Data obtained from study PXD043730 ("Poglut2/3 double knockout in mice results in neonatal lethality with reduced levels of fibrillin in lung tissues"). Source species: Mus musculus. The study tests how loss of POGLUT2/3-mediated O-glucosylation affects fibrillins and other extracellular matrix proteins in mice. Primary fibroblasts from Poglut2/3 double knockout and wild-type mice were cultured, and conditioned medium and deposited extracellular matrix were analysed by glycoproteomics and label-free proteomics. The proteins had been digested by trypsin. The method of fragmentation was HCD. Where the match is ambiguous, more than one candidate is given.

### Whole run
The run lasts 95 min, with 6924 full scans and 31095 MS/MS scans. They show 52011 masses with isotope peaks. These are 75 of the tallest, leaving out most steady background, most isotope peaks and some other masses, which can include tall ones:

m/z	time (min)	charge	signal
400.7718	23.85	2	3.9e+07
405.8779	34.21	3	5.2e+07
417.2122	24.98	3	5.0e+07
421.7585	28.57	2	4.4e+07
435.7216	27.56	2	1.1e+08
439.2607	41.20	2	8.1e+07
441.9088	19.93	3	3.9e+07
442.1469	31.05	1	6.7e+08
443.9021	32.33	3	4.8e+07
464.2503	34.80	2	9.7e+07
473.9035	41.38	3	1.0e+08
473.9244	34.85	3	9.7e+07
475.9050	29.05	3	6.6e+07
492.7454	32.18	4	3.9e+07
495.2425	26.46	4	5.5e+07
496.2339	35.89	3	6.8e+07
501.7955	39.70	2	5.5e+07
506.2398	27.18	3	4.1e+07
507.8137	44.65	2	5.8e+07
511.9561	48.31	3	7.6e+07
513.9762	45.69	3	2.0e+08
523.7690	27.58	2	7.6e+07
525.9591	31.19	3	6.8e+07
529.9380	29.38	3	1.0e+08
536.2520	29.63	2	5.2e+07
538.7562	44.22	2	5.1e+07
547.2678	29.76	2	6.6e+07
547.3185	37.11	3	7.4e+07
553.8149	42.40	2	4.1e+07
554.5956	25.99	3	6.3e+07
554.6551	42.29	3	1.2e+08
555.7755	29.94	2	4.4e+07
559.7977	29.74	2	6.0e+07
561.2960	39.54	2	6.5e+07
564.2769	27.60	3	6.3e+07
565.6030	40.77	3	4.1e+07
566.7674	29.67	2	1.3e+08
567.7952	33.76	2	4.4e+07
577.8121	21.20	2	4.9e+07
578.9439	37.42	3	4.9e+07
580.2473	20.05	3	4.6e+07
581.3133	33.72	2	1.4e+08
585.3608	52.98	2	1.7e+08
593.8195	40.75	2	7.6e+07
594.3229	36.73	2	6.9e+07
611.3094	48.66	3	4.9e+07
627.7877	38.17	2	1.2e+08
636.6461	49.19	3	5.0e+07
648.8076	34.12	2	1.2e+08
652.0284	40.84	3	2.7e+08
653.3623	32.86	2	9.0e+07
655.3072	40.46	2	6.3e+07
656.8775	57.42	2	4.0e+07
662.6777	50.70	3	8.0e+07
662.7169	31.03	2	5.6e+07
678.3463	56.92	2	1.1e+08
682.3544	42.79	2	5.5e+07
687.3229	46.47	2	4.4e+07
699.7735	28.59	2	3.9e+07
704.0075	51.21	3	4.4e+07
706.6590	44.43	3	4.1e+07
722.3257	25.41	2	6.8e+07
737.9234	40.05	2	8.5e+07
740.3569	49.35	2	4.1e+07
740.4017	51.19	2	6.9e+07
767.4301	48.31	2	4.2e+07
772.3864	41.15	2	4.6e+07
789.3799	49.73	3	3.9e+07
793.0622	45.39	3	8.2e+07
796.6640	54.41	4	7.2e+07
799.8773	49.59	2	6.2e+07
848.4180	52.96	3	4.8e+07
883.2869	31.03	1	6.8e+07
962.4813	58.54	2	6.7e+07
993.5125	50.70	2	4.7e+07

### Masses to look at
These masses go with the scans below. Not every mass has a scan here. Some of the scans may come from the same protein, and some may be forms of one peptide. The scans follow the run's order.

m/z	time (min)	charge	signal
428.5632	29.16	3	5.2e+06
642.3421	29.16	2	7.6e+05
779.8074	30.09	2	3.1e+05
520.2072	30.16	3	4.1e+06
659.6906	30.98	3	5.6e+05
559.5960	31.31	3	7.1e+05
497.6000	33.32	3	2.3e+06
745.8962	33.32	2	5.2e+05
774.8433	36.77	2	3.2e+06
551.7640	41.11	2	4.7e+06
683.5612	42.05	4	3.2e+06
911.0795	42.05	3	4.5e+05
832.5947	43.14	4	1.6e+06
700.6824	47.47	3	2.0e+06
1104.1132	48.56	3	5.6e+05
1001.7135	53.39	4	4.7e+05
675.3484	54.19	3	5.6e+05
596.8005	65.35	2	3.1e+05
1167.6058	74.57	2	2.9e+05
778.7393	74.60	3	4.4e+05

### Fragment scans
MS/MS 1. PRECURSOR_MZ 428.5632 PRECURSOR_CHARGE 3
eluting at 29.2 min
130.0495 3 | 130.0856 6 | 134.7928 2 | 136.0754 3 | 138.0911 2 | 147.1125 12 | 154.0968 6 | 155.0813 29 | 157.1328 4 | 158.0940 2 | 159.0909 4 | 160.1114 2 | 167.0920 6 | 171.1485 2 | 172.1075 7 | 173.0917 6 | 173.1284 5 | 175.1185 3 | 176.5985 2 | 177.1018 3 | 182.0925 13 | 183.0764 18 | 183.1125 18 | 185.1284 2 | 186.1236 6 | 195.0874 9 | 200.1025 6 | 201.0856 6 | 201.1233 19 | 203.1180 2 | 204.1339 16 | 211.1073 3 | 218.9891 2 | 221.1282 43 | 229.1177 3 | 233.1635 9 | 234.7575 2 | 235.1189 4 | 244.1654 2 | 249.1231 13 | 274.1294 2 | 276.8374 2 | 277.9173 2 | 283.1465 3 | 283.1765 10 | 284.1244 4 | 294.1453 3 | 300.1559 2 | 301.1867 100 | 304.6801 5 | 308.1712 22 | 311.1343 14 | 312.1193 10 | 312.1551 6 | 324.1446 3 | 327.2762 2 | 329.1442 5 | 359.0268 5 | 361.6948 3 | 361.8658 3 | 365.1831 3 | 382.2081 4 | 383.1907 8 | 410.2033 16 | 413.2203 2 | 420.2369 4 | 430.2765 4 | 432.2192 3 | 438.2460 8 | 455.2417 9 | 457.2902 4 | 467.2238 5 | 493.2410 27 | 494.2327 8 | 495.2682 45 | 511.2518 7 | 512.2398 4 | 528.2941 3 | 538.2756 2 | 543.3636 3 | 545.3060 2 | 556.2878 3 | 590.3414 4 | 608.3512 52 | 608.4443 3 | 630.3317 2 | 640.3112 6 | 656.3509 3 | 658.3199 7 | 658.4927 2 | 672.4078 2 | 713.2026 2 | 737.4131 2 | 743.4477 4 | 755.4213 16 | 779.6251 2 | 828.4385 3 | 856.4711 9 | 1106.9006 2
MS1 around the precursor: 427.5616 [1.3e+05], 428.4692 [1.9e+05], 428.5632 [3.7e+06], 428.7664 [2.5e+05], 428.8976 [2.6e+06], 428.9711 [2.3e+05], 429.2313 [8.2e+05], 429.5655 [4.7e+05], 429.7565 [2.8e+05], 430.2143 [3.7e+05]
Possible identities:
- QAEVTFLGHPGK	99%
Protein: Nidogen-1 (Nid1, P10493)
Labelled peaks: y1-NH3 (130.0856) | y1 (147.1125) | internal PG (155.0813) | internal GH-CO (167.0920) | a2 (172.1075) | internal AE-CO (173.0917) | internal VT-CO (173.1284) | b2-H2O (182.0925) | b2-NH3 (183.0764) | internal VT-H2O (183.1125) | y2-H2O (186.1236) | internal GH (195.0874) | b2 (200.1025) | internal AE (201.0856) | internal VT (201.1233) | y2 (204.1339) | internal EV-H2O (211.1073) | internal TF-CO (221.1282) | internal EV (229.1177) | internal HP (235.1189) | internal TF (249.1231) | y3-H2O (283.1765) | internal AEV (300.1559) | y3 (301.1867) | y6++ (304.6801) | internal LGH (308.1712) | b3-H2O (311.1343) | b3-NH3 (312.1193) | b3 (329.1442) | b4-H2O (410.2033) | y4-H2O (420.2369) | y4 (438.2460) | internal FLGH (455.2417) | y5 (495.2682) | b5-H2O (511.2518) | b5-NH3 (512.2398) | y6 (608.3512) | b6-H2O (658.3199) | y7 (755.4213) | y8 (856.4711)

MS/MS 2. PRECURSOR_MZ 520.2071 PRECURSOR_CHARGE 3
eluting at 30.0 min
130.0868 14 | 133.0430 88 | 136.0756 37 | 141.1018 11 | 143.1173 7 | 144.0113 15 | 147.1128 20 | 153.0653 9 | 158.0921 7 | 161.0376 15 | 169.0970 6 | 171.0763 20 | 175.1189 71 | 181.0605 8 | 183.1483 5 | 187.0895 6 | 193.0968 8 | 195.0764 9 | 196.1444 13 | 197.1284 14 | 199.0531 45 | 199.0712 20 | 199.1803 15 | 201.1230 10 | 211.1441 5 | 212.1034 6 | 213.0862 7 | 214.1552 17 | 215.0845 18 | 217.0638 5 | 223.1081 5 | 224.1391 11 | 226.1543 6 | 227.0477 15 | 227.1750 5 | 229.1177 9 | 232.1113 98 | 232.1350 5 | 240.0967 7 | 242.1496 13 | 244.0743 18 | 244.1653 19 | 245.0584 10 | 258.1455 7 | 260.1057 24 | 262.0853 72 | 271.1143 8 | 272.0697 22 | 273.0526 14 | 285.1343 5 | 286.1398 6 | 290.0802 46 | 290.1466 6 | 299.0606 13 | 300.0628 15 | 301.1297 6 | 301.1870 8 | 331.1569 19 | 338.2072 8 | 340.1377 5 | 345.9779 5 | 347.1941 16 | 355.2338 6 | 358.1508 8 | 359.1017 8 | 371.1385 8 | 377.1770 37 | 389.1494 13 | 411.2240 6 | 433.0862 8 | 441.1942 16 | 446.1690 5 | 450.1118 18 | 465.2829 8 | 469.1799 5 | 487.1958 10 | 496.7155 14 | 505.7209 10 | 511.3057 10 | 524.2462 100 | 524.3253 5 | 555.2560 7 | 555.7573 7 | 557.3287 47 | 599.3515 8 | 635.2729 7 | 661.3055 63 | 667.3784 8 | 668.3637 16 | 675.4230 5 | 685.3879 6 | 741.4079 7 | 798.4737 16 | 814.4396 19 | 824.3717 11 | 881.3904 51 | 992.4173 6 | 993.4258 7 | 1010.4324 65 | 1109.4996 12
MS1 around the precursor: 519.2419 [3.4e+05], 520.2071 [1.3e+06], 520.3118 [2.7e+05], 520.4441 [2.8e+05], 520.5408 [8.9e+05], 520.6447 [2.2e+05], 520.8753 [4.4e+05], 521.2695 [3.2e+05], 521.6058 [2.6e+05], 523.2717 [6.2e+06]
Possible identities:
- C[+57.0215]EC[+57.0215]VEGYHFSDR	99%
Protein: Nidogen-1 (Nid1, P10493)
Labelled peaks: a1 (133.0430) | imm. Y (136.0756) | y1-NH3 (158.0921) | y1 (175.1189) | internal VE-CO (201.1230) | internal VE (229.1177) | internal C[+57.0215]V-CO (232.1113) | internal C[+57.0215]V (260.1057) | a2 (262.0853) | b2-H2O (272.0697) | internal HF (285.1343) | internal VEG (286.1398) | b2 (290.0802) | y2 (290.1466) | internal YH (301.1297) | y5++ (331.1569) | internal GYH (358.1508) | internal EC[+57.0215]V-H2O (371.1385) | y3 (377.1770) | internal EC[+57.0215]V (389.1494) | y7++ (441.1942) | internal C[+57.0215]VEG (446.1690) | b3 (450.1118) | internal EGYH (487.1958) | y8-H2O++ (496.7155) | y8++ (505.7209) | y4 (524.2462) | y9++ (555.2560) | y9++ M+1 (555.7573) | y10++ (635.2729) | y5 (661.3055) | y6 (824.3717) | y7 (881.3904) | y8-H2O (992.4173) | y8-H2O M+1 (993.4258) | y8 (1010.4324) | y9 (1109.4996)

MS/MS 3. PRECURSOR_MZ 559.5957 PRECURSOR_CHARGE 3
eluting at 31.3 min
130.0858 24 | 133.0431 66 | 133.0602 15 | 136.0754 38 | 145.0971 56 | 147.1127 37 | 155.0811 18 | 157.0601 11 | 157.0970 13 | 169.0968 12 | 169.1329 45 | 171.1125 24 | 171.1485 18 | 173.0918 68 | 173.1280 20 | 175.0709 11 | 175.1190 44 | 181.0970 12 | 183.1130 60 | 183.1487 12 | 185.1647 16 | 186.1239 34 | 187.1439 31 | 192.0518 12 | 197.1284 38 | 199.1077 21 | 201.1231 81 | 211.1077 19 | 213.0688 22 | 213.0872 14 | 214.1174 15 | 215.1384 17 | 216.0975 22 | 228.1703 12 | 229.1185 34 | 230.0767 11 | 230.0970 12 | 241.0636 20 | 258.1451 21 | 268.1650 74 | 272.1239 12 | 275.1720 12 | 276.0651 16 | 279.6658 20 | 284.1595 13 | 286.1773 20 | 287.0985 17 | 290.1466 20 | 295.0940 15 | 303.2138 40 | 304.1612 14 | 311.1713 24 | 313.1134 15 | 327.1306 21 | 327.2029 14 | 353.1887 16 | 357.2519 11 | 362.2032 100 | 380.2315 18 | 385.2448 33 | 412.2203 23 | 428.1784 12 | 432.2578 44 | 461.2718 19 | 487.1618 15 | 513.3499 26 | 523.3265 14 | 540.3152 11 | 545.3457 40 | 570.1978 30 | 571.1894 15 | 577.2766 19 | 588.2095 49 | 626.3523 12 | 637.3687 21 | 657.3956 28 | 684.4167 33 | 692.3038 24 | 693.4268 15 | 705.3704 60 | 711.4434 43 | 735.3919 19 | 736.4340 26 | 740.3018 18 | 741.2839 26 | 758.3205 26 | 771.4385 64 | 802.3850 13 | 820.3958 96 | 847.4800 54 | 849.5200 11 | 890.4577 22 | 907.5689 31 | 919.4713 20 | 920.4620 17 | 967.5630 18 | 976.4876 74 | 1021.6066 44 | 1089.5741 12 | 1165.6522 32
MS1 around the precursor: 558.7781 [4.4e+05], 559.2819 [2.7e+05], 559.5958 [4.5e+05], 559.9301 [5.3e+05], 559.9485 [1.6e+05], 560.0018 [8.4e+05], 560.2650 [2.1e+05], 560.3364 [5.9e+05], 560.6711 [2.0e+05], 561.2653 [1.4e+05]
Possible identities:
- C[+57.0215]PDNTLGVDC[+57.0215]IERK	99%
Protein: Nidogen-1 (Nid1, P10493)
Labelled peaks: y1-NH3 (130.0858) | a1 (133.0431) | y1 (147.1127) | a2 (230.0970) | internal GVD (272.1239) | y2 (303.2138) | internal PDN (327.1306) | y5++ (353.1887) | internal PDNT (428.1784) | y3 (432.2578) | b4 (487.1618) | y4 (545.3457) | b5-H2O (570.1978) | b5-NH3 (571.1894) | b5 (588.2095) | y5 (705.3704) | b7-H2O (740.3018) | b7-NH3 (741.2839) | b7 (758.3205) | y6-H2O (802.3850) | y6 (820.3958) | y7 (919.4713) | y8 (976.4876) | y9 (1089.5741)
Looks chimeric with: ATLVKPTPVNVPVSQK, 3+, precursor 560.00. Ions: b2 (173.0918) | y2 (275.1720) | b3 (286.1773) | y3 (362.2032) | b4 (385.2448) | y4 (461.2718) | y6 (657.3956) | b7 (711.4434) | y7 (771.4385) | b9 (907.5689) | y9 (967.5630) | b10 (1021.6066) | y11 (1165.6522)

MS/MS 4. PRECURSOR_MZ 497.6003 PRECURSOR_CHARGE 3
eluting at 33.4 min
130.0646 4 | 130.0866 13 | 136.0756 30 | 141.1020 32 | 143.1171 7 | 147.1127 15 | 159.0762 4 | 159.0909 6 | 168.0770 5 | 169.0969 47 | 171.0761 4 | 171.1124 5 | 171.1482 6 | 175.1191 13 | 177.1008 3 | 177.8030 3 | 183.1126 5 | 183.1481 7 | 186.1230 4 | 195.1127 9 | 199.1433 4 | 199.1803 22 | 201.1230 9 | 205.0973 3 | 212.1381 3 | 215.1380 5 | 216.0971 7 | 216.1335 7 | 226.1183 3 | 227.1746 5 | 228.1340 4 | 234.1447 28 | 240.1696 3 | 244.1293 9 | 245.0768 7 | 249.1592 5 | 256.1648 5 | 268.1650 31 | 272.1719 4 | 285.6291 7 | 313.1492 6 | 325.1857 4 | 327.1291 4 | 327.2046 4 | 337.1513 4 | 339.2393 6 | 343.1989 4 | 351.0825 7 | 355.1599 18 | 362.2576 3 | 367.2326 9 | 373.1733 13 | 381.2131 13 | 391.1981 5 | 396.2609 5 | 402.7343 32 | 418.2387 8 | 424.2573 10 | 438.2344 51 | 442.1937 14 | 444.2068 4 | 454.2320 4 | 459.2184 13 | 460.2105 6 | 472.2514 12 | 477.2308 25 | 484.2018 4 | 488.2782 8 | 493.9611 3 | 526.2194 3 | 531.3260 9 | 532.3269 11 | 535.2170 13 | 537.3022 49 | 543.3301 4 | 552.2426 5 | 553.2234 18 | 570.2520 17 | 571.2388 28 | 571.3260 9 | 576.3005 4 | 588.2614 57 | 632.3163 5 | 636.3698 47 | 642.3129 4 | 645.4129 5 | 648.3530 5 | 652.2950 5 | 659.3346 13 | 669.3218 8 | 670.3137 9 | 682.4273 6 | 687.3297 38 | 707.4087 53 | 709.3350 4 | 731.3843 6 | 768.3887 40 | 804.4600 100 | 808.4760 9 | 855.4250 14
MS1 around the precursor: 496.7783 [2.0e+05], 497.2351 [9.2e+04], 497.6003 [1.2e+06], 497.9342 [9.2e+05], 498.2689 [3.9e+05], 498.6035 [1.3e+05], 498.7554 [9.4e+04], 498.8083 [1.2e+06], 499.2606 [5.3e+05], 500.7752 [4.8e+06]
Possible identities:
- KDESQVPAVVGFSK	99%
Protein: Nidogen-1 (Nid1, P10493)
Labelled peaks: y1-NH3 (130.0866) | internal PA-CO (141.1020) | internal AV-CO (143.1171) | y1 (147.1127) | internal PA (169.0969) | internal AV (171.1124) | internal VV-CO (171.1482) | internal GF-CO (177.1008) | internal VV (199.1433) | internal GF (205.0973) | internal SQ (216.0971) | a2 (216.1335) | b2-H2O (226.1183) | internal QV (228.1340) | y2 (234.1447) | b2 (244.1293) | internal DE (245.0768) | internal VVG (256.1648) | internal VPA (268.1650) | b5-H2O++ (285.6291) | internal QVP (325.1857) | internal AVVG (327.2046) | b3-H2O (355.1599) | internal VPAV (367.2326) | b3 (373.1733) | y3 (381.2131) | internal VGFS (391.1981) | y8++ (402.7343) | internal PAVVG (424.2573) | y4 (438.2344) | b4-H2O (442.1937) | internal ESQV (444.2068) | y5 (537.3022) | b5-H2O (570.2520) | b5-NH3 (571.2388) | internal PAVVGF (571.3260) | b5 (588.2614) | y6 (636.3698) | a6 (659.3346) | b6-H2O (669.3218) | b6 (687.3297) | y7 (707.4087) | y8 (804.4600) | b8 (855.4250)

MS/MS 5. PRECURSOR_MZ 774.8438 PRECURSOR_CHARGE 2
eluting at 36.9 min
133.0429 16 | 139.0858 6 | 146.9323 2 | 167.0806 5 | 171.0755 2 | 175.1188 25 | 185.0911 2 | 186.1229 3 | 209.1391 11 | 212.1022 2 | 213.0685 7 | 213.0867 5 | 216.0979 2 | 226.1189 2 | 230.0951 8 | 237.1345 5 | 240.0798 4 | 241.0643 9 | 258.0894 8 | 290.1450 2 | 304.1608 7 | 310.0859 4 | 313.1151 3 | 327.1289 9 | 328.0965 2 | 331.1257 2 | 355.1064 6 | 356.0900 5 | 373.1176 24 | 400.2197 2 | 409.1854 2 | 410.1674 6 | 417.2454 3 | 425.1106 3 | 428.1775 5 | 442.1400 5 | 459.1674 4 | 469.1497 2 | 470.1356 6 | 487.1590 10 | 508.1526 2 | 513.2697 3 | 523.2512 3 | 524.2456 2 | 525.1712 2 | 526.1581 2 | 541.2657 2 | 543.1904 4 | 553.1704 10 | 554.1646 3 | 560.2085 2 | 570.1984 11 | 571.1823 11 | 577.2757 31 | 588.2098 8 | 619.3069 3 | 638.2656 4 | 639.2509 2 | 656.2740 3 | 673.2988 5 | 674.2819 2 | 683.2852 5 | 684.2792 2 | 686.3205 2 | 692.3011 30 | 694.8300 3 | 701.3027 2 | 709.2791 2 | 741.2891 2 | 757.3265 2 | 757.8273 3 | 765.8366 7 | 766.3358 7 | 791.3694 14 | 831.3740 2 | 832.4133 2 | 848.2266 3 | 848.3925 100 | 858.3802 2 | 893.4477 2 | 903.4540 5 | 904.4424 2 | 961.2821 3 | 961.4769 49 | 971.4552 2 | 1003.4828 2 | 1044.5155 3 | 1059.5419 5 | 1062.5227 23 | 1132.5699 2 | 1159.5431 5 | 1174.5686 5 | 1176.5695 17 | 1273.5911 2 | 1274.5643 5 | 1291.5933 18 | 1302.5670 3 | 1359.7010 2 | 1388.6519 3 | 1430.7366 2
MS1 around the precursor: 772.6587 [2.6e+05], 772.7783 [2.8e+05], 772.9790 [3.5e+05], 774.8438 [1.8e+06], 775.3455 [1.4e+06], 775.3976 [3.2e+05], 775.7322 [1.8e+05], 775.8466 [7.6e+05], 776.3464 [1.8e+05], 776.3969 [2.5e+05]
Relative to scan 3, the neutral mass is about 128.09 Da lighter. Recurring here: that scan's b4 and b5. Moved by the same mass: scan 3's y2 to 175.1188 (y1 here), y3 to 304.1608 (y2 here), y4 to 417.2454 (y3 here), y5 to 577.2757 (y4 here), y6 to 692.3011 (y5 here).
Possible identities:
- C[+57.0215]PDNTLGVDC[+57.0215]IER	99%
Protein: Nidogen-1 (Nid1, P10493)
Labelled peaks: a1 (133.0429) | y1 (175.1188) | internal PD-CO (185.0911) | internal PD (213.0867) | internal NT (216.0979) | a2 (230.0951) | b2-H2O (240.0798) | b2 (258.0894) | y2 (304.1608) | internal DNT-H2O (313.1151) | internal PDN (327.1289) | internal DNT (331.1257) | b3-H2O (355.1064) | b3 (373.1176) | y3-NH3 (400.2197) | y3 (417.2454) | internal PDNT (428.1775) | a4 (459.1674) | b4-H2O (469.1497) | b4-NH3 (470.1356) | b4 (487.1590) | y9-NH3++ (523.2512) | b5-H2O (570.1984) | b5-NH3 (571.1823) | y4 (577.2757) | b5 (588.2098) | b6-H2O (683.2852) | y12-NH3++ (686.3205) | y5 (692.3011) | y12++ (694.8300) | b7-NH3 (741.2891) | p-H2O++ (765.8366) | p-NH3++ (766.3358) | y6 (791.3694) | y7-NH3 (831.3740) | y7 (848.3925) | y8 (961.4769) | y9-H2O (1044.5155) | y9 (1062.5227) | y10-NH3 (1159.5431) | y10 (1176.5695) | y11-H2O (1273.5911) | y11-NH3 (1274.5643) | y11 (1291.5933) | y12 (1388.6519)
Looks chimeric with: HVGDLGNVTAGKDGVANVSIEDR, 3+, precursor 775.06. Ions: b2 (237.1345) | y2 (290.1450) | b4 (409.1854) | y5 (619.3069) | y7 (832.4133) | b9 (893.4477) | y8 (903.4540) | y10 (1059.5419) | y11 (1174.5686)

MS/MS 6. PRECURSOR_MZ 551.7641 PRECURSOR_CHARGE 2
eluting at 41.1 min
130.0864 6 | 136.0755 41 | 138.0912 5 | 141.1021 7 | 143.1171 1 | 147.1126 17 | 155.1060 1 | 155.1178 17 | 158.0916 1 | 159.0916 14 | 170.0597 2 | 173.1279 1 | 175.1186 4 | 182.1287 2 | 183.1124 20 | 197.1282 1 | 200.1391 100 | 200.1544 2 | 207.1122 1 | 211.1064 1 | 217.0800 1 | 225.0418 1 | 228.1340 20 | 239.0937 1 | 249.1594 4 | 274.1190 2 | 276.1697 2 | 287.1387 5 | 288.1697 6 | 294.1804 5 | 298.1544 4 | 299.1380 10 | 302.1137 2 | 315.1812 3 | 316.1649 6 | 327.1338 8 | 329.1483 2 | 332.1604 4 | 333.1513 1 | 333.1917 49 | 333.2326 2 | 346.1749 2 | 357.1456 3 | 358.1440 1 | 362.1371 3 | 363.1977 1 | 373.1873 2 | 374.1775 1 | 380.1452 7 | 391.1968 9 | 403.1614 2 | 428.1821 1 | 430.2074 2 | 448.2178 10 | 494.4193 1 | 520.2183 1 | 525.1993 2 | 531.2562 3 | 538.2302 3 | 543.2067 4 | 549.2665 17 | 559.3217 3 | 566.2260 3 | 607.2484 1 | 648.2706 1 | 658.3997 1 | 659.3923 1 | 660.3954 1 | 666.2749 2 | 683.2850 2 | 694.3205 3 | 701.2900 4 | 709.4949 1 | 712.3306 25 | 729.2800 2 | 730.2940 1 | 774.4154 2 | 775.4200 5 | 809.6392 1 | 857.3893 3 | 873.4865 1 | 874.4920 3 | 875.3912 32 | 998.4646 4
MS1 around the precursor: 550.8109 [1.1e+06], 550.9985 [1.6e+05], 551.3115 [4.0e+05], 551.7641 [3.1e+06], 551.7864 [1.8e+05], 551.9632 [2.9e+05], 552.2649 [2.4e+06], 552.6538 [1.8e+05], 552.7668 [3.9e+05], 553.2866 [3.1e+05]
Possible identities:
- NLYYTDWK	99%
Protein: Nidogen-1 (Nid1, P10493)
Labelled peaks: y1-NH3 (130.0864) | imm. Y (136.0755) | y1 (147.1126) | imm. W (159.0916) | a2 (200.1391) | b2-NH3 (211.1064) | internal TD (217.0800) | b2 (228.1340) | internal DW-CO (274.1190) | internal YY-CO (299.1380) | internal DW (302.1137) | y2-H2O (315.1812) | y2-NH3 (316.1649) | internal YY (327.1338) | y2 (333.1917) | internal YTD-H2O (362.1371) | b3-H2O (373.1873) | internal YTD (380.1452) | b3 (391.1968) | internal TDW (403.1614) | internal YYT (428.1821) | y3-H2O (430.2074) | y3 (448.2178) | y4-H2O (531.2562) | internal YYTD (543.2067) | y4 (549.2665) | internal YTDW (566.2260) | y5-H2O (694.3205) | y5 (712.3306) | y6-H2O (857.3893) | y6 (875.3912)

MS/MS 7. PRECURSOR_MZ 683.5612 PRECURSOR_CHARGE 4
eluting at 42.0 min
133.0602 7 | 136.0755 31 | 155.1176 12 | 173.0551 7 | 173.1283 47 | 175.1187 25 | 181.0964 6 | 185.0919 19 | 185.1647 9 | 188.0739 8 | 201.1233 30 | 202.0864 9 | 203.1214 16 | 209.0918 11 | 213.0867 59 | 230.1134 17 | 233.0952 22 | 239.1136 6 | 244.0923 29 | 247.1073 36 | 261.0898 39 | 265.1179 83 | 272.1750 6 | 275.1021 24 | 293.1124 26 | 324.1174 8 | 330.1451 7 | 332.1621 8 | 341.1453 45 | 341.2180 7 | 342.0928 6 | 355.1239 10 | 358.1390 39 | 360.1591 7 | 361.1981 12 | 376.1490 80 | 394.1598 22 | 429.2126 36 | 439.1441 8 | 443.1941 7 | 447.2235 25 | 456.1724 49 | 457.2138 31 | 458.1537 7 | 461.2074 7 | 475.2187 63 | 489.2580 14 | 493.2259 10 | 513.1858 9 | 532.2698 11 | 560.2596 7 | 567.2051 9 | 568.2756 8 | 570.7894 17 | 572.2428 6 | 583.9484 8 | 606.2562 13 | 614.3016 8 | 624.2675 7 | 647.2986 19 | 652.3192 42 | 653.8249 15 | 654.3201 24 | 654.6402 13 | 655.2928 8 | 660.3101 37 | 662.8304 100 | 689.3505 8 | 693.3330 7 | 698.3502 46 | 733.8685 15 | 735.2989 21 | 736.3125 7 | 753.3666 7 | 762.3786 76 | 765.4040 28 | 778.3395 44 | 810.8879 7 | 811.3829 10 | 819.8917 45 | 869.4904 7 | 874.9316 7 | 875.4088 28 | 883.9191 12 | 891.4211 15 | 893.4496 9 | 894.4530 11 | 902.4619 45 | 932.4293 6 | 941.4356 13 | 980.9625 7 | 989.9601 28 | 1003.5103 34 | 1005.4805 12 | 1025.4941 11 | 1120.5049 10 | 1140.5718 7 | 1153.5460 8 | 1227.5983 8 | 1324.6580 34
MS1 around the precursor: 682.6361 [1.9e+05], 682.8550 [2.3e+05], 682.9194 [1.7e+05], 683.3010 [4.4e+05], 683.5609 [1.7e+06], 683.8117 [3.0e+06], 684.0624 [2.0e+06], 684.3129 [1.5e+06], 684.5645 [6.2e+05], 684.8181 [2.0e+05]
Possible identities:
- EYTVMEPDQDGAAPSHTHIYQWR	99%
Protein: Nidogen-1 (Nid1, P10493)
Labelled peaks: imm. Y (136.0755) | internal DG (173.0551) | internal TV-CO (173.1283) | y1 (175.1187) | internal PS (185.0919) | internal TV (201.1233) | internal PD (213.0867) | internal ME-CO (233.0952) | internal HT (239.1136) | internal DQ (244.0923) | internal ME (261.0898) | a2 (265.1179) | b2-H2O (275.1021) | b2 (293.1124) | internal TVM (332.1621) | internal PDQ (341.1453) | internal VME (360.1591) | y2 (361.1981) | b3-H2O (376.1490) | b3 (394.1598) | internal PDQD (456.1724) | internal VMEP (457.2138) | internal TVME (461.2074) | b4-H2O (475.2187) | y3 (489.2580) | b4 (493.2259) | internal PSHTH (560.2596) | y8++ (570.7894) | b5-H2O (606.2562) | y9++ (614.3016) | b5 (624.2675) | y4 (652.3192) | y10-H2O++ (653.8249) | y10-NH3++ (654.3201) | y17+++ (660.3101) | y10++ (662.8304) | y11-H2O++ (689.3505) | y11++ (698.3502) | y12++ (733.8685) | b6-H2O (735.2989) | y13-H2O++ (753.3666) | y13++ (762.3786) | y5 (765.4040) | y14-H2O++ (810.8879) | y14-NH3++ (811.3829) | y14++ (819.8917) | y15-NH3++ (875.4088) | y15++ (883.9191) | y6 (902.4619) | y16-H2O++ (932.4293) | y16++ (941.4356) | y17-H2O++ (980.9625) | y17++ (989.9601) | y7 (1003.5103) | y8 (1140.5718) | y9 (1227.5983) | y10 (1324.6580)

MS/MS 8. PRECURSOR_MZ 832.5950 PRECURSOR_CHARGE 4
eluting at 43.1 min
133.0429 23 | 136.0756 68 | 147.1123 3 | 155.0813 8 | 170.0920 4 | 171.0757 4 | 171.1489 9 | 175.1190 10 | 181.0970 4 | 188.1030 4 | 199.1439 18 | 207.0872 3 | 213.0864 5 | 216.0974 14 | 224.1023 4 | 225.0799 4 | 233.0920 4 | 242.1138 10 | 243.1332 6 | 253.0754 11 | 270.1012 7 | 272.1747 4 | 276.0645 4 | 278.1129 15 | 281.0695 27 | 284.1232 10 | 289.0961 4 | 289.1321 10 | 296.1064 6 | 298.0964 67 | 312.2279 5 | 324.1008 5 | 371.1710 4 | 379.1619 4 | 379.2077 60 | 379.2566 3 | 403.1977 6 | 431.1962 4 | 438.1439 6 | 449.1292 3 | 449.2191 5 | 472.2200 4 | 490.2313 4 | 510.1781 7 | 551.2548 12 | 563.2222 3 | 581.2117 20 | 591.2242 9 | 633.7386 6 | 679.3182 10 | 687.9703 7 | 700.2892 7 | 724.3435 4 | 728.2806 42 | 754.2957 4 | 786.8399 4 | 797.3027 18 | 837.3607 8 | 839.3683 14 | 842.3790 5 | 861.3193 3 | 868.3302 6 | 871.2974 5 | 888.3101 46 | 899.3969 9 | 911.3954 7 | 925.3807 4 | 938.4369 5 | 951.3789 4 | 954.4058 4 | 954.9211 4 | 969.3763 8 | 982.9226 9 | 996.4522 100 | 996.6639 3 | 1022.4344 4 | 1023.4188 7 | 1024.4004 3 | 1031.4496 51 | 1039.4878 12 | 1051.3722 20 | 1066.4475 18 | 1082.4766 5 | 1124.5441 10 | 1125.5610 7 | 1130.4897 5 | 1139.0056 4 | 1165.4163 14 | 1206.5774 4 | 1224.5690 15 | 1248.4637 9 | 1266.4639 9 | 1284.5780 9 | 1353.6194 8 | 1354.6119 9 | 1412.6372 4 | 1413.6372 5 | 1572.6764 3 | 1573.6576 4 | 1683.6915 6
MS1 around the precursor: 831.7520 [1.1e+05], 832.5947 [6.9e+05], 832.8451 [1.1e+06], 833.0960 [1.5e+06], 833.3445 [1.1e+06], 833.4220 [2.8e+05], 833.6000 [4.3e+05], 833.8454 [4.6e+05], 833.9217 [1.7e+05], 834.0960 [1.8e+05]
Possible identities:
- C[+57.0215]HPDAFC[+57.0215]YNTPGSFTC[+57.0215]QC[+57.0215]KPGYQGDGFR	99%
Protein: Nidogen-1 (Nid1, P10493)
Labelled peaks: a1 (133.0429) | imm. Y (136.0756) | internal PG (155.0813) | y1 (175.1190) | internal NT-CO (188.1030) | internal PD (213.0864) | internal NT (216.0974) | internal PGS-H2O (224.1023) | internal PGS (242.1138) | a2 (270.1012) | internal YN (278.1129) | internal PDA (284.1232) | internal C[+57.0215]Q (289.0961) | internal C[+57.0215]K (289.1321) | internal C[+57.0215]Y-CO (296.1064) | b2 (298.0964) | internal C[+57.0215]Y (324.1008) | internal YNT (379.1619) | y3 (379.2077) | internal C[+57.0215]YN (438.1439) | internal C[+57.0215]QC[+57.0215] (449.1292) | internal PGSFT (490.2313) | b4 (510.1781) | y5 (551.2548) | b5 (581.2117) | internal PDAFC[+57.0215] (591.2242) | b10++ (633.7386) | y6 (679.3182) | y18+++ (687.9703) | a6 (700.2892) | b6 (728.2806) | b13++ (754.2957) | y13++ (786.8399) | y14++ (837.3607) | y7 (842.3790) | b7 (888.3101) | y8 (899.3969) | y16++ (954.4058) | y17++ (982.9226) | y9 (996.4522) | y18-H2O++ (1022.4344) | y18++ (1031.4496) | b8 (1051.3722) | y10 (1124.5441) | y20-NH3++ (1130.4897) | y20++ (1139.0056) | b9 (1165.4163) | b10-H2O (1248.4637) | b10 (1266.4639) | y11 (1284.5780) | y12 (1412.6372) | y12 M+1 (1413.6372) | y13 (1572.6764)

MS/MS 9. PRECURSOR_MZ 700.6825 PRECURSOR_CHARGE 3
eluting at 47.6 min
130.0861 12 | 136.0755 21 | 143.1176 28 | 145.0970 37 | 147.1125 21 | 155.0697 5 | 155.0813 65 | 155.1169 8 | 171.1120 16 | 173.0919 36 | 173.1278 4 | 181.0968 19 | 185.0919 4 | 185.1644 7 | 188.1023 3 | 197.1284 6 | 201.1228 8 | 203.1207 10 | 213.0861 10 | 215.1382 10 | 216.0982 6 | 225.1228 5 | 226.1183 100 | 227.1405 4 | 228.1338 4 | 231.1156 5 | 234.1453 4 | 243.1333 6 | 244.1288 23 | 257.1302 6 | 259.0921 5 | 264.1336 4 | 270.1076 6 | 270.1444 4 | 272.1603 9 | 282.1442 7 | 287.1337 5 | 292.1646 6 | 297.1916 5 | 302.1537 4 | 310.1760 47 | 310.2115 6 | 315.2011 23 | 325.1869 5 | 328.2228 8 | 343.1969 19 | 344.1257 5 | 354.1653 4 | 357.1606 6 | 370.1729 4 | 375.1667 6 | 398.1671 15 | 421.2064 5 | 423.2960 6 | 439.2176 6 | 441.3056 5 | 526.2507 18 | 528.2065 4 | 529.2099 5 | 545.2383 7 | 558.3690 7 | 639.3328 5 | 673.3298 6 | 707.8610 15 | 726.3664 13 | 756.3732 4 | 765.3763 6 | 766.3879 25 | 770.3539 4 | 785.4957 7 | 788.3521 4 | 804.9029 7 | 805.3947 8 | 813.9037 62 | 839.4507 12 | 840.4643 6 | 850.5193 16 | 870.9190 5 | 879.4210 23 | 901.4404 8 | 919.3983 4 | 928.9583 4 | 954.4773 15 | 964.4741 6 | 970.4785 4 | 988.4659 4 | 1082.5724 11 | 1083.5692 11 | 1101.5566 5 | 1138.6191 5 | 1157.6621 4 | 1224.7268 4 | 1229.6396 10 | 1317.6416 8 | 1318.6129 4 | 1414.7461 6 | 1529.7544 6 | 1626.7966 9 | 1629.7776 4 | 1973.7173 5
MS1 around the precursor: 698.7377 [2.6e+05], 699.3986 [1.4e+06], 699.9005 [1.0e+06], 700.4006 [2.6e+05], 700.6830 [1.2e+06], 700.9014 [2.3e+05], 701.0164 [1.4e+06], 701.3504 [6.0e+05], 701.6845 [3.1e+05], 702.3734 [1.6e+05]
Possible identities:
- ATAVMPDGQFKDISLSEYK	99%
Protein: Peroxiredoxin-1 (Prdx1, P35700)
Labelled peaks: y1-NH3 (130.0861) | imm. Y (136.0755) | internal AV-CO (143.1176) | a2 (145.0970) | y1 (147.1125) | b2-H2O (155.0813) | internal AV (171.1120) | b2 (173.0919) | internal IS-CO (173.1278) | internal PD-CO (185.0919) | internal IS (201.1228) | internal VM-CO (203.1207) | internal PD (213.0861) | b3-H2O (226.1183) | internal VM (231.1156) | b3 (244.1288) | internal PDG (270.1076) | internal TAV (272.1603) | y2-H2O (292.1646) | internal AVM (302.1537) | y2 (310.1760) | a4 (315.2011) | b4-H2O (325.1869) | b4 (343.1969) | internal MPD (344.1257) | internal PDGQ (398.1671) | y3-H2O (421.2064) | y3 (439.2176) | y4 (526.2507) | internal PDGQF (545.2383) | y5 (639.3328) | internal PDGQFK (673.3298) | y12++ (707.8610) | y6 (726.3664) | y13-H2O++ (756.3732) | y13++ (765.3763) | y14-H2O++ (804.9029) | y14-NH3++ (805.3947) | y14++ (813.9037) | y7 (839.4507) | y15++ (879.4210) | y16++ (928.9583) | y8 (954.4773) | y17++ (964.4741) | y9 (1082.5724) | y9 M+1 (1083.5692) | y10 (1229.6396) | y13 (1529.7544) | y14 (1626.7966)

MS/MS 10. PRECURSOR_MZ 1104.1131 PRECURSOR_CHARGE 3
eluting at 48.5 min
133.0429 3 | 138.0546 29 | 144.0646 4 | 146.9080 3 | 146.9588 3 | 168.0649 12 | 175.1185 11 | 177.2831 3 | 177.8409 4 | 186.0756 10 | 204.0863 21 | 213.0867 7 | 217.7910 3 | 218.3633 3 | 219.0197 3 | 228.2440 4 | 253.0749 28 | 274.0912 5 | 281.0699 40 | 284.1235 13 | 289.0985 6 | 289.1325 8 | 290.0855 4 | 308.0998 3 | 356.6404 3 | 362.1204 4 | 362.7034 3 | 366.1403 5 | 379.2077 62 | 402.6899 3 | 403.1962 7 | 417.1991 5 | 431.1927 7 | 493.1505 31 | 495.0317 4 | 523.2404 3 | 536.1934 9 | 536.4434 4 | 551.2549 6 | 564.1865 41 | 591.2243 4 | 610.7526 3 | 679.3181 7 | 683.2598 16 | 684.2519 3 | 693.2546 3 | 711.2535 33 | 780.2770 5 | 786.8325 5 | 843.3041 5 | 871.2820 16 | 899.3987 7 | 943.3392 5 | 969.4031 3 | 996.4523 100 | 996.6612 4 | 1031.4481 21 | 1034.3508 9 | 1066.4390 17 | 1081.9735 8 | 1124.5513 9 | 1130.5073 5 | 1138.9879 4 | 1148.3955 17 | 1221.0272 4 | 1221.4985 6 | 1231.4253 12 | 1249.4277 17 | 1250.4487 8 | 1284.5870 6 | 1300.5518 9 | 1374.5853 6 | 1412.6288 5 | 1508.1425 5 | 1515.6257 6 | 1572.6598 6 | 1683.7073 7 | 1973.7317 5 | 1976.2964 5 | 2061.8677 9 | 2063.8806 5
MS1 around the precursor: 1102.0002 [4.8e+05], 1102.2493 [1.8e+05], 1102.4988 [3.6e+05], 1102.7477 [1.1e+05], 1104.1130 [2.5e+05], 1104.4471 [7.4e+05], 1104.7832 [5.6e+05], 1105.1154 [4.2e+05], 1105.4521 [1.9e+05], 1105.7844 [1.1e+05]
Relative to scan 8, this peptide measures about 17.03 Da lighter. Shared peaks include scan 8's y9, y10, y11, y12, y13, y13++, y18++ and y20++. Moved by the same mass: that scan's b2 to 281.0699, b4 to 493.1505, b5 to 564.1865, b6 to 711.2535, b7 to 871.2820.
Possible identities:
- C[+39.9949]HPDAFC[+57.0215]YNTPGSFTC[+57.0215]QC[+57.0215]KPGYQGDGFR	75%
Protein: Nidogen-1 (Nid1, P10493), if the peptide is right
Labelled peaks: imm. C(cam) (133.0429) | y1 (175.1185) | internal PD (213.0867) | a2 (253.0749) | b2 (281.0699) | internal PDA (284.1235) | internal C[+57.0215]Q (289.0985) | internal C[+57.0215]K (289.1325) | y3 (379.2077) | internal PDAF (431.1927) | b4 (493.1505) | a5 (536.1934) | y5 (551.2549) | b5 (564.1865) | internal PDAFC[+57.0215] (591.2243) | y6 (679.3181) | a6 (683.2598) | b6-H2O (693.2546) | b6 (711.2535) | y13++ (786.8325) | b7 (871.2820) | y8 (899.3987) | y9 (996.4523) | y18++ (1031.4481) | b8 (1034.3508) | y19++ (1081.9735) | y10 (1124.5513) | y20++ (1138.9879) | b9 (1148.3955) | b10-H2O (1231.4253) | b10 (1249.4277) | y11 (1284.5870) | y22++ (1300.5518) | y12 (1412.6288) | y26++ (1515.6257) | y13 (1572.6598) | y18 (2061.8677)

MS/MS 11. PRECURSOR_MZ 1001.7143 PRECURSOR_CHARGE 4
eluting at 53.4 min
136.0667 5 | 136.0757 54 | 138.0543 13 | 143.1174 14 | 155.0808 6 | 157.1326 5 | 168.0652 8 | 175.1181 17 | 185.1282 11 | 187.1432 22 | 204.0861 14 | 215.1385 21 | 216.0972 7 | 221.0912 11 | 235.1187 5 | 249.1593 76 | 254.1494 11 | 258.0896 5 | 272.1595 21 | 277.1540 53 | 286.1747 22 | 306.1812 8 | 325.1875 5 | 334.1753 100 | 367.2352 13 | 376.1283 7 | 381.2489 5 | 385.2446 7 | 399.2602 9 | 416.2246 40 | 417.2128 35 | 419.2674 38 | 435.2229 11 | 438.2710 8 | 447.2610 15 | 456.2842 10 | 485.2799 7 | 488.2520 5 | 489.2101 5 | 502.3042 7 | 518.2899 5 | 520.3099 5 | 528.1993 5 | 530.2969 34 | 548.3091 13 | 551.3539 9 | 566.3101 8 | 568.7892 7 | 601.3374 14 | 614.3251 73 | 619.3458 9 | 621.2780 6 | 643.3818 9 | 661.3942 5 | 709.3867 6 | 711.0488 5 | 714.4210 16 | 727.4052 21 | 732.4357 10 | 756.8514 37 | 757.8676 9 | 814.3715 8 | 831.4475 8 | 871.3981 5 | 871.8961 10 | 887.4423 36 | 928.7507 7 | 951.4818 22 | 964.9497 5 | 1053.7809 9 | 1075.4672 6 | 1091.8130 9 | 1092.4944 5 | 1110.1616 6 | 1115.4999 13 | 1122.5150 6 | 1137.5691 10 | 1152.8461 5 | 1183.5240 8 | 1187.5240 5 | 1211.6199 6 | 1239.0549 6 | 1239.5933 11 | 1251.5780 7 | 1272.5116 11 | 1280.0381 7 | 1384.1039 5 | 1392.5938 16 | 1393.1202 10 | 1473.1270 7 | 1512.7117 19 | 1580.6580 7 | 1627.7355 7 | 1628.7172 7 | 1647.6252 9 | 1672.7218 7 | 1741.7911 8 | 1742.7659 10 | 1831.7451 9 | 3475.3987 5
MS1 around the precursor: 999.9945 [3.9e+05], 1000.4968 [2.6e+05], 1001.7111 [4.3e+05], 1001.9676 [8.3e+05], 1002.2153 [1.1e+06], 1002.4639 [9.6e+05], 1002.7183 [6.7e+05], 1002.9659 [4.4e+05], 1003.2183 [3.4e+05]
Possible identities:
- LYGITIALSQC[+57.0215]PQGHNYC[+57.0215]SVNN[+0.9840]GGC[+57.0215]THLC[+57.0215]LPTPGSR	99%
Protein: Nidogen-1 (Nid1, P10493)
Labelled peaks: imm. Y (136.0757) | internal PG (155.0808) | internal IA-CO (157.1326) | y1 (175.1181) | internal IA (185.1282) | internal IT-CO (187.1432) | internal IT (215.1385) | internal SQ (216.0972) | internal YG (221.0912) | a2 (249.1593) | internal GIT-H2O (254.1494) | internal C[+57.0215]P (258.0896) | internal GIT (272.1595) | b2 (277.1540) | internal TIA (286.1747) | a3 (306.1812) | b3 (334.1753) | internal SQC[+57.0215] (376.1283) | internal GITI (385.2446) | internal ITIA (399.2602) | y4 (416.2246) | a4 (419.2674) | y8-H2O++ (435.2229) | b4 (447.2610) | internal LSQC[+57.0215] (489.2101) | a5 (520.3099) | b5-H2O (530.2969) | b5 (548.3091) | y6 (614.3251) | b6-H2O (643.3818) | b6 (661.3942) | y7-H2O (709.3867) | b7-H2O (714.4210) | y7 (727.4052) | b7 (732.4357) | y14++ (756.8514) | y15++ (814.3715) | y16++ (871.3981) | y16++ M+1 (871.8961) | y8 (887.4423) | y25+++ (928.7507) | y28+++ (1053.7809) | y10 (1137.5691) | y31+++ (1152.8461) | y23++ (1280.0381) | y25-NH3++ (1384.1039) | y25++ (1392.5938) | y14 (1512.7117) | y15 (1627.7355) | y16 (1741.7911)

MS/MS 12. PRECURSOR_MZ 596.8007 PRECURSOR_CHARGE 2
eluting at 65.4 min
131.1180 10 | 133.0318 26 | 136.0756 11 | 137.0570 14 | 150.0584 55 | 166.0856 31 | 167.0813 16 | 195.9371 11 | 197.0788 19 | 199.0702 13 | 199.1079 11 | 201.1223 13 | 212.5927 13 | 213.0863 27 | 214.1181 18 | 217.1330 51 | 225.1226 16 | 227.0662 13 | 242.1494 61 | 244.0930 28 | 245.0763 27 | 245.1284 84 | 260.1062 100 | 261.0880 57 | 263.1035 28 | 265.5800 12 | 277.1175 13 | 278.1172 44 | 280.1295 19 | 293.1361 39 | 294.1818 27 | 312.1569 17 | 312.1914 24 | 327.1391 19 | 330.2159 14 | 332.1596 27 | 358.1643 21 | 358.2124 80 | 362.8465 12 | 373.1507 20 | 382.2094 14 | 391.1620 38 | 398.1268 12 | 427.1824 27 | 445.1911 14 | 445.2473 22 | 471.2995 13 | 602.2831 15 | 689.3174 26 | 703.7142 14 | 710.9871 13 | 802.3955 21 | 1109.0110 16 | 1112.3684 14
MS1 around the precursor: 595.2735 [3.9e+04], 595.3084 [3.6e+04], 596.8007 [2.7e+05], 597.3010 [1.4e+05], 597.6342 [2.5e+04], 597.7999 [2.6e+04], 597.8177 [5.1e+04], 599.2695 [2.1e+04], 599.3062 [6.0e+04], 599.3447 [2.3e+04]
Possible identities:
- EDLSPFIIQM	99%
Protein: Nidogen-1 (Nid1, P10493)
Labelled peaks: y1 (150.0584) | b2-H2O (227.0662) | b2 (245.0763) | y2-H2O (260.1062) | y2-NH3 (261.0880) | y2 (278.1172) | internal SPF (332.1596) | b3 (358.1643) | internal PFI (358.2124) | b4-H2O (427.1824) | b4 (445.1911) | internal LSPF (445.2473) | internal PFII (471.2995) | b6 (689.3174) | b7 (802.3955)

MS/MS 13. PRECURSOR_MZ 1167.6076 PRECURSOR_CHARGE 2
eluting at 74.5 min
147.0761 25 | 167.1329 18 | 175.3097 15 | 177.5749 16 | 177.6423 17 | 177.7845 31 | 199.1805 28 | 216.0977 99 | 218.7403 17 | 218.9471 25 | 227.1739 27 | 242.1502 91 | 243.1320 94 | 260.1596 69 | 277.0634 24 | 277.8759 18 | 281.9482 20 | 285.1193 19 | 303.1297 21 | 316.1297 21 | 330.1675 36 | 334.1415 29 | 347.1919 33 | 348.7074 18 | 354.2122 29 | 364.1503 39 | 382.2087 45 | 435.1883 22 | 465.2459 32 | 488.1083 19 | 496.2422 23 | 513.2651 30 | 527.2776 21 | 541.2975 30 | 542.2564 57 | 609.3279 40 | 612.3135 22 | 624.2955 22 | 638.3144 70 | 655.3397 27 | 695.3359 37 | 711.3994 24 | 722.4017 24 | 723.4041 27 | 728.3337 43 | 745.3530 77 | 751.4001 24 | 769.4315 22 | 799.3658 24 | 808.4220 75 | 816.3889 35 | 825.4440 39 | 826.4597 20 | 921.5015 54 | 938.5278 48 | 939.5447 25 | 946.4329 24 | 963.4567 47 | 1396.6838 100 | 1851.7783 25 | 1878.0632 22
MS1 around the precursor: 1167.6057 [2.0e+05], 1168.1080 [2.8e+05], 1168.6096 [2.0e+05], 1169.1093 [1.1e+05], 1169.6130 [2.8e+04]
Possible identities:
- ILAQDNLGLPNGLTFDAFSSQL	90%
Protein: Nidogen-1 (Nid1, P10493)
Labelled peaks: a2 (199.1805) | b2 (227.1739) | y2-H2O (242.1502) | y2-NH3 (243.1320) | y2 (260.1596) | internal SSQ-H2O (285.1193) | internal SSQ (303.1297) | y3-NH3 (330.1675) | internal FDA (334.1415) | y3 (347.1919) | internal TFD (364.1503) | internal GLPN (382.2087) | internal TFDA (435.1883) | b5 (541.2975) | b6-NH3 (638.3144) | b6 (655.3397) | b7-NH3 (751.4001) | b8-NH3 (808.4220) | b8 (825.4440) | b9-NH3 (921.5015) | b9 (938.5278)

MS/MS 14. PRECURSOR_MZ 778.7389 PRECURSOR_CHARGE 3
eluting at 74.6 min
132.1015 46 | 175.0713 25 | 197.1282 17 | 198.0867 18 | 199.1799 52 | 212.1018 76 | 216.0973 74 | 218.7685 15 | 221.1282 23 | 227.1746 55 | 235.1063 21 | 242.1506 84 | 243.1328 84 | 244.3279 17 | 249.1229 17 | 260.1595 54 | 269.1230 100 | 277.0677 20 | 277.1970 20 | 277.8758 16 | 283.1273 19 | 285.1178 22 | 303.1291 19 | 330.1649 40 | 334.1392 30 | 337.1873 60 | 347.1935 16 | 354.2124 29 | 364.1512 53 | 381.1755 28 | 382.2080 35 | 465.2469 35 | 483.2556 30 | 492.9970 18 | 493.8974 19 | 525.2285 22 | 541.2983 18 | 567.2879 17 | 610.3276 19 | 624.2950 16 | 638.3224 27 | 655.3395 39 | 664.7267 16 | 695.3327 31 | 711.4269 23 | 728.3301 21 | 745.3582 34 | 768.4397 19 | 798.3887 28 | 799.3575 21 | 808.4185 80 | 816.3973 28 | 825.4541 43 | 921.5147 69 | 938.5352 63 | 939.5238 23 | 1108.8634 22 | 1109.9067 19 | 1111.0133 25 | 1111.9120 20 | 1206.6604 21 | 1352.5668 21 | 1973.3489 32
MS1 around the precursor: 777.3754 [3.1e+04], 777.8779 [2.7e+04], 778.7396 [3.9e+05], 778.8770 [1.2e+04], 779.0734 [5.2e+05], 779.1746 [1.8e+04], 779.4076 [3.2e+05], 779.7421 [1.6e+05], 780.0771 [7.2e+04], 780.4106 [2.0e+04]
The same neutral mass as scan 13, in a different charge state and at about the same time. Recurring here: scan 13's b2, b5, b6, b8, b9, y2 and y3.
Possible identities:
- ILAQDNLGLPNGLTFDAFSSQL	90%
Protein: Nidogen-1 (Nid1, P10493)
Labelled peaks: y1 (132.1015) | a2 (199.1799) | b2 (227.1746) | y2-H2O (242.1506) | y2-NH3 (243.1328) | y2 (260.1595) | internal PNG (269.1230) | internal SSQ-H2O (285.1178) | internal SSQ (303.1291) | y3-NH3 (330.1649) | internal FDA (334.1392) | y3 (347.1935) | internal TFD (364.1512) | internal GLPN (382.2080) | internal PNGLT (483.2556) | b5 (541.2983) | b6-NH3 (638.3224) | b6 (655.3395) | b7 (768.4397) | b8-NH3 (808.4185) | b8 (825.4541) | b9-NH3 (921.5147) | b9 (938.5352) | b12 (1206.6604)

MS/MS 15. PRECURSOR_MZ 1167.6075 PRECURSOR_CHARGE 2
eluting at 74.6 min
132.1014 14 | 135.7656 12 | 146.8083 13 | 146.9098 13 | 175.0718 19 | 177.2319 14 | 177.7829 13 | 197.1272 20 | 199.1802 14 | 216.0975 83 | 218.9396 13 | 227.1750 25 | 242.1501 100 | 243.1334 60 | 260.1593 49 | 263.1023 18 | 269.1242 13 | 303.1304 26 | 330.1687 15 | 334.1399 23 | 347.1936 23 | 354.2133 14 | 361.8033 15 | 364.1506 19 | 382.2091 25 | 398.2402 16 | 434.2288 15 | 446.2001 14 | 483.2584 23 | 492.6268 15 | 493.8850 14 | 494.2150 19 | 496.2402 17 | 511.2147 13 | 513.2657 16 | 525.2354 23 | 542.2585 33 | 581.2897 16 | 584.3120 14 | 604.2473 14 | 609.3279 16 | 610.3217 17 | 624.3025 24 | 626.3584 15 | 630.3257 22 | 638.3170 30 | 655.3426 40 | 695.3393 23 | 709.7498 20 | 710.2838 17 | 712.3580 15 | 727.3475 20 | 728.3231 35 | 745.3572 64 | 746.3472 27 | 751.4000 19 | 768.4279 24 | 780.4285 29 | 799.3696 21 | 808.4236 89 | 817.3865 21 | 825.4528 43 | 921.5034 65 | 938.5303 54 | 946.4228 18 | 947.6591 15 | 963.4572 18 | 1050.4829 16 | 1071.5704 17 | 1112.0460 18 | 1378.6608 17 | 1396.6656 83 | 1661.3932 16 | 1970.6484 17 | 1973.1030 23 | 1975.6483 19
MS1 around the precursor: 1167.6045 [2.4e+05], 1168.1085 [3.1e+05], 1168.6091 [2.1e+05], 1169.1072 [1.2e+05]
Same precursor as scan 13 and at about the same time. Recurring here: that scan's b2, b6, b8, b9, y2 and y3.
Possible identities:
- ILAQDNLGLPNGLTFDAFSSQL	90%
Protein: Nidogen-1 (Nid1, P10493)
Labelled peaks: y1 (132.1014) | a2 (199.1802) | b2 (227.1750) | y2-H2O (242.1501) | y2-NH3 (243.1334) | y2 (260.1593) | internal PNG (269.1242) | internal SSQ (303.1304) | y3-NH3 (330.1687) | internal FDA (334.1399) | y3 (347.1936) | internal TFD (364.1506) | internal GLPN (382.2091) | internal NLGL (398.2402) | y4 (434.2288) | internal PNGLT (483.2584) | y5 (581.2897) | internal PNGLTF (630.3257) | b6-NH3 (638.3170) | b6 (655.3426) | b7-NH3 (751.4000) | b7 (768.4279) | b8-NH3 (808.4236) | b8 (825.4528) | b9-NH3 (921.5034) | b9 (938.5303) | y13-H2O (1378.6608) | y13 (1396.6656)

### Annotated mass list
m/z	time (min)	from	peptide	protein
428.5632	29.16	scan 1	QAEVTFLGHPGK	Nid1
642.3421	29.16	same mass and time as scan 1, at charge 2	QAEVTFLGHPGK	Nid1
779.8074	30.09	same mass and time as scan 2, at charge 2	C[+57.0215]EC[+57.0215]VEGYHFSDR	Nid1
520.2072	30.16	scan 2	C[+57.0215]EC[+57.0215]VEGYHFSDR	Nid1
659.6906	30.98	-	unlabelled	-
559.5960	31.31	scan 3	C[+57.0215]PDNTLGVDC[+57.0215]IERK	Nid1
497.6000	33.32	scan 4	KDESQVPAVVGFSK	Nid1
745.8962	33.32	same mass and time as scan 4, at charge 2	KDESQVPAVVGFSK	Nid1
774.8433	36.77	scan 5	C[+57.0215]PDNTLGVDC[+57.0215]IER	Nid1
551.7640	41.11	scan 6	NLYYTDWK	Nid1
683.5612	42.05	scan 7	EYTVMEPDQDGAAPSHTHIYQWR	Nid1
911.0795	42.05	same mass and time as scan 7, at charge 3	EYTVMEPDQDGAAPSHTHIYQWR	Nid1
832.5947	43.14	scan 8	C[+57.0215]HPDAFC[+57.0215]YNTPGSFTC[+57.0215]QC[+57.0215]KPGYQGDGFR	Nid1
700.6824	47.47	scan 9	ATAVMPDGQFKDISLSEYK	Prdx1
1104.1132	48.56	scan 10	C[+39.9949]HPDAFC[+57.0215]YNTPGSFTC[+57.0215]QC[+57.0215]KPGYQGDGFR (uncertain)	Nid1, if the peptide is right
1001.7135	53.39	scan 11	LYGITIALSQC[+57.0215]PQGHNYC[+57.0215]SVNN[+0.9840]GGC[+57.0215]THLC[+57.0215]LPTPGSR	Nid1
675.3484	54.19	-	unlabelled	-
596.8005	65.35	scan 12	EDLSPFIIQM	Nid1
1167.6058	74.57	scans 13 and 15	ILAQDNLGLPNGLTFDAFSSQL	Nid1
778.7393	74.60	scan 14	ILAQDNLGLPNGLTFDAFSSQL	Nid1

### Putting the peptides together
- Scans 1, 2, 3, 4, 5, 6, 7, 8, 11, 12, 13, 14 and 15: 11 peptides of Nidogen-1 (Nid1, P10493). These scans cover residues 124-133, 210-223, 517-528, 586-608, 734-745, 809-836, 1100-1121, 1160-1167, 1193-1228 and 1232-1245 of its 1245 residues. Scan 10 may belong here too.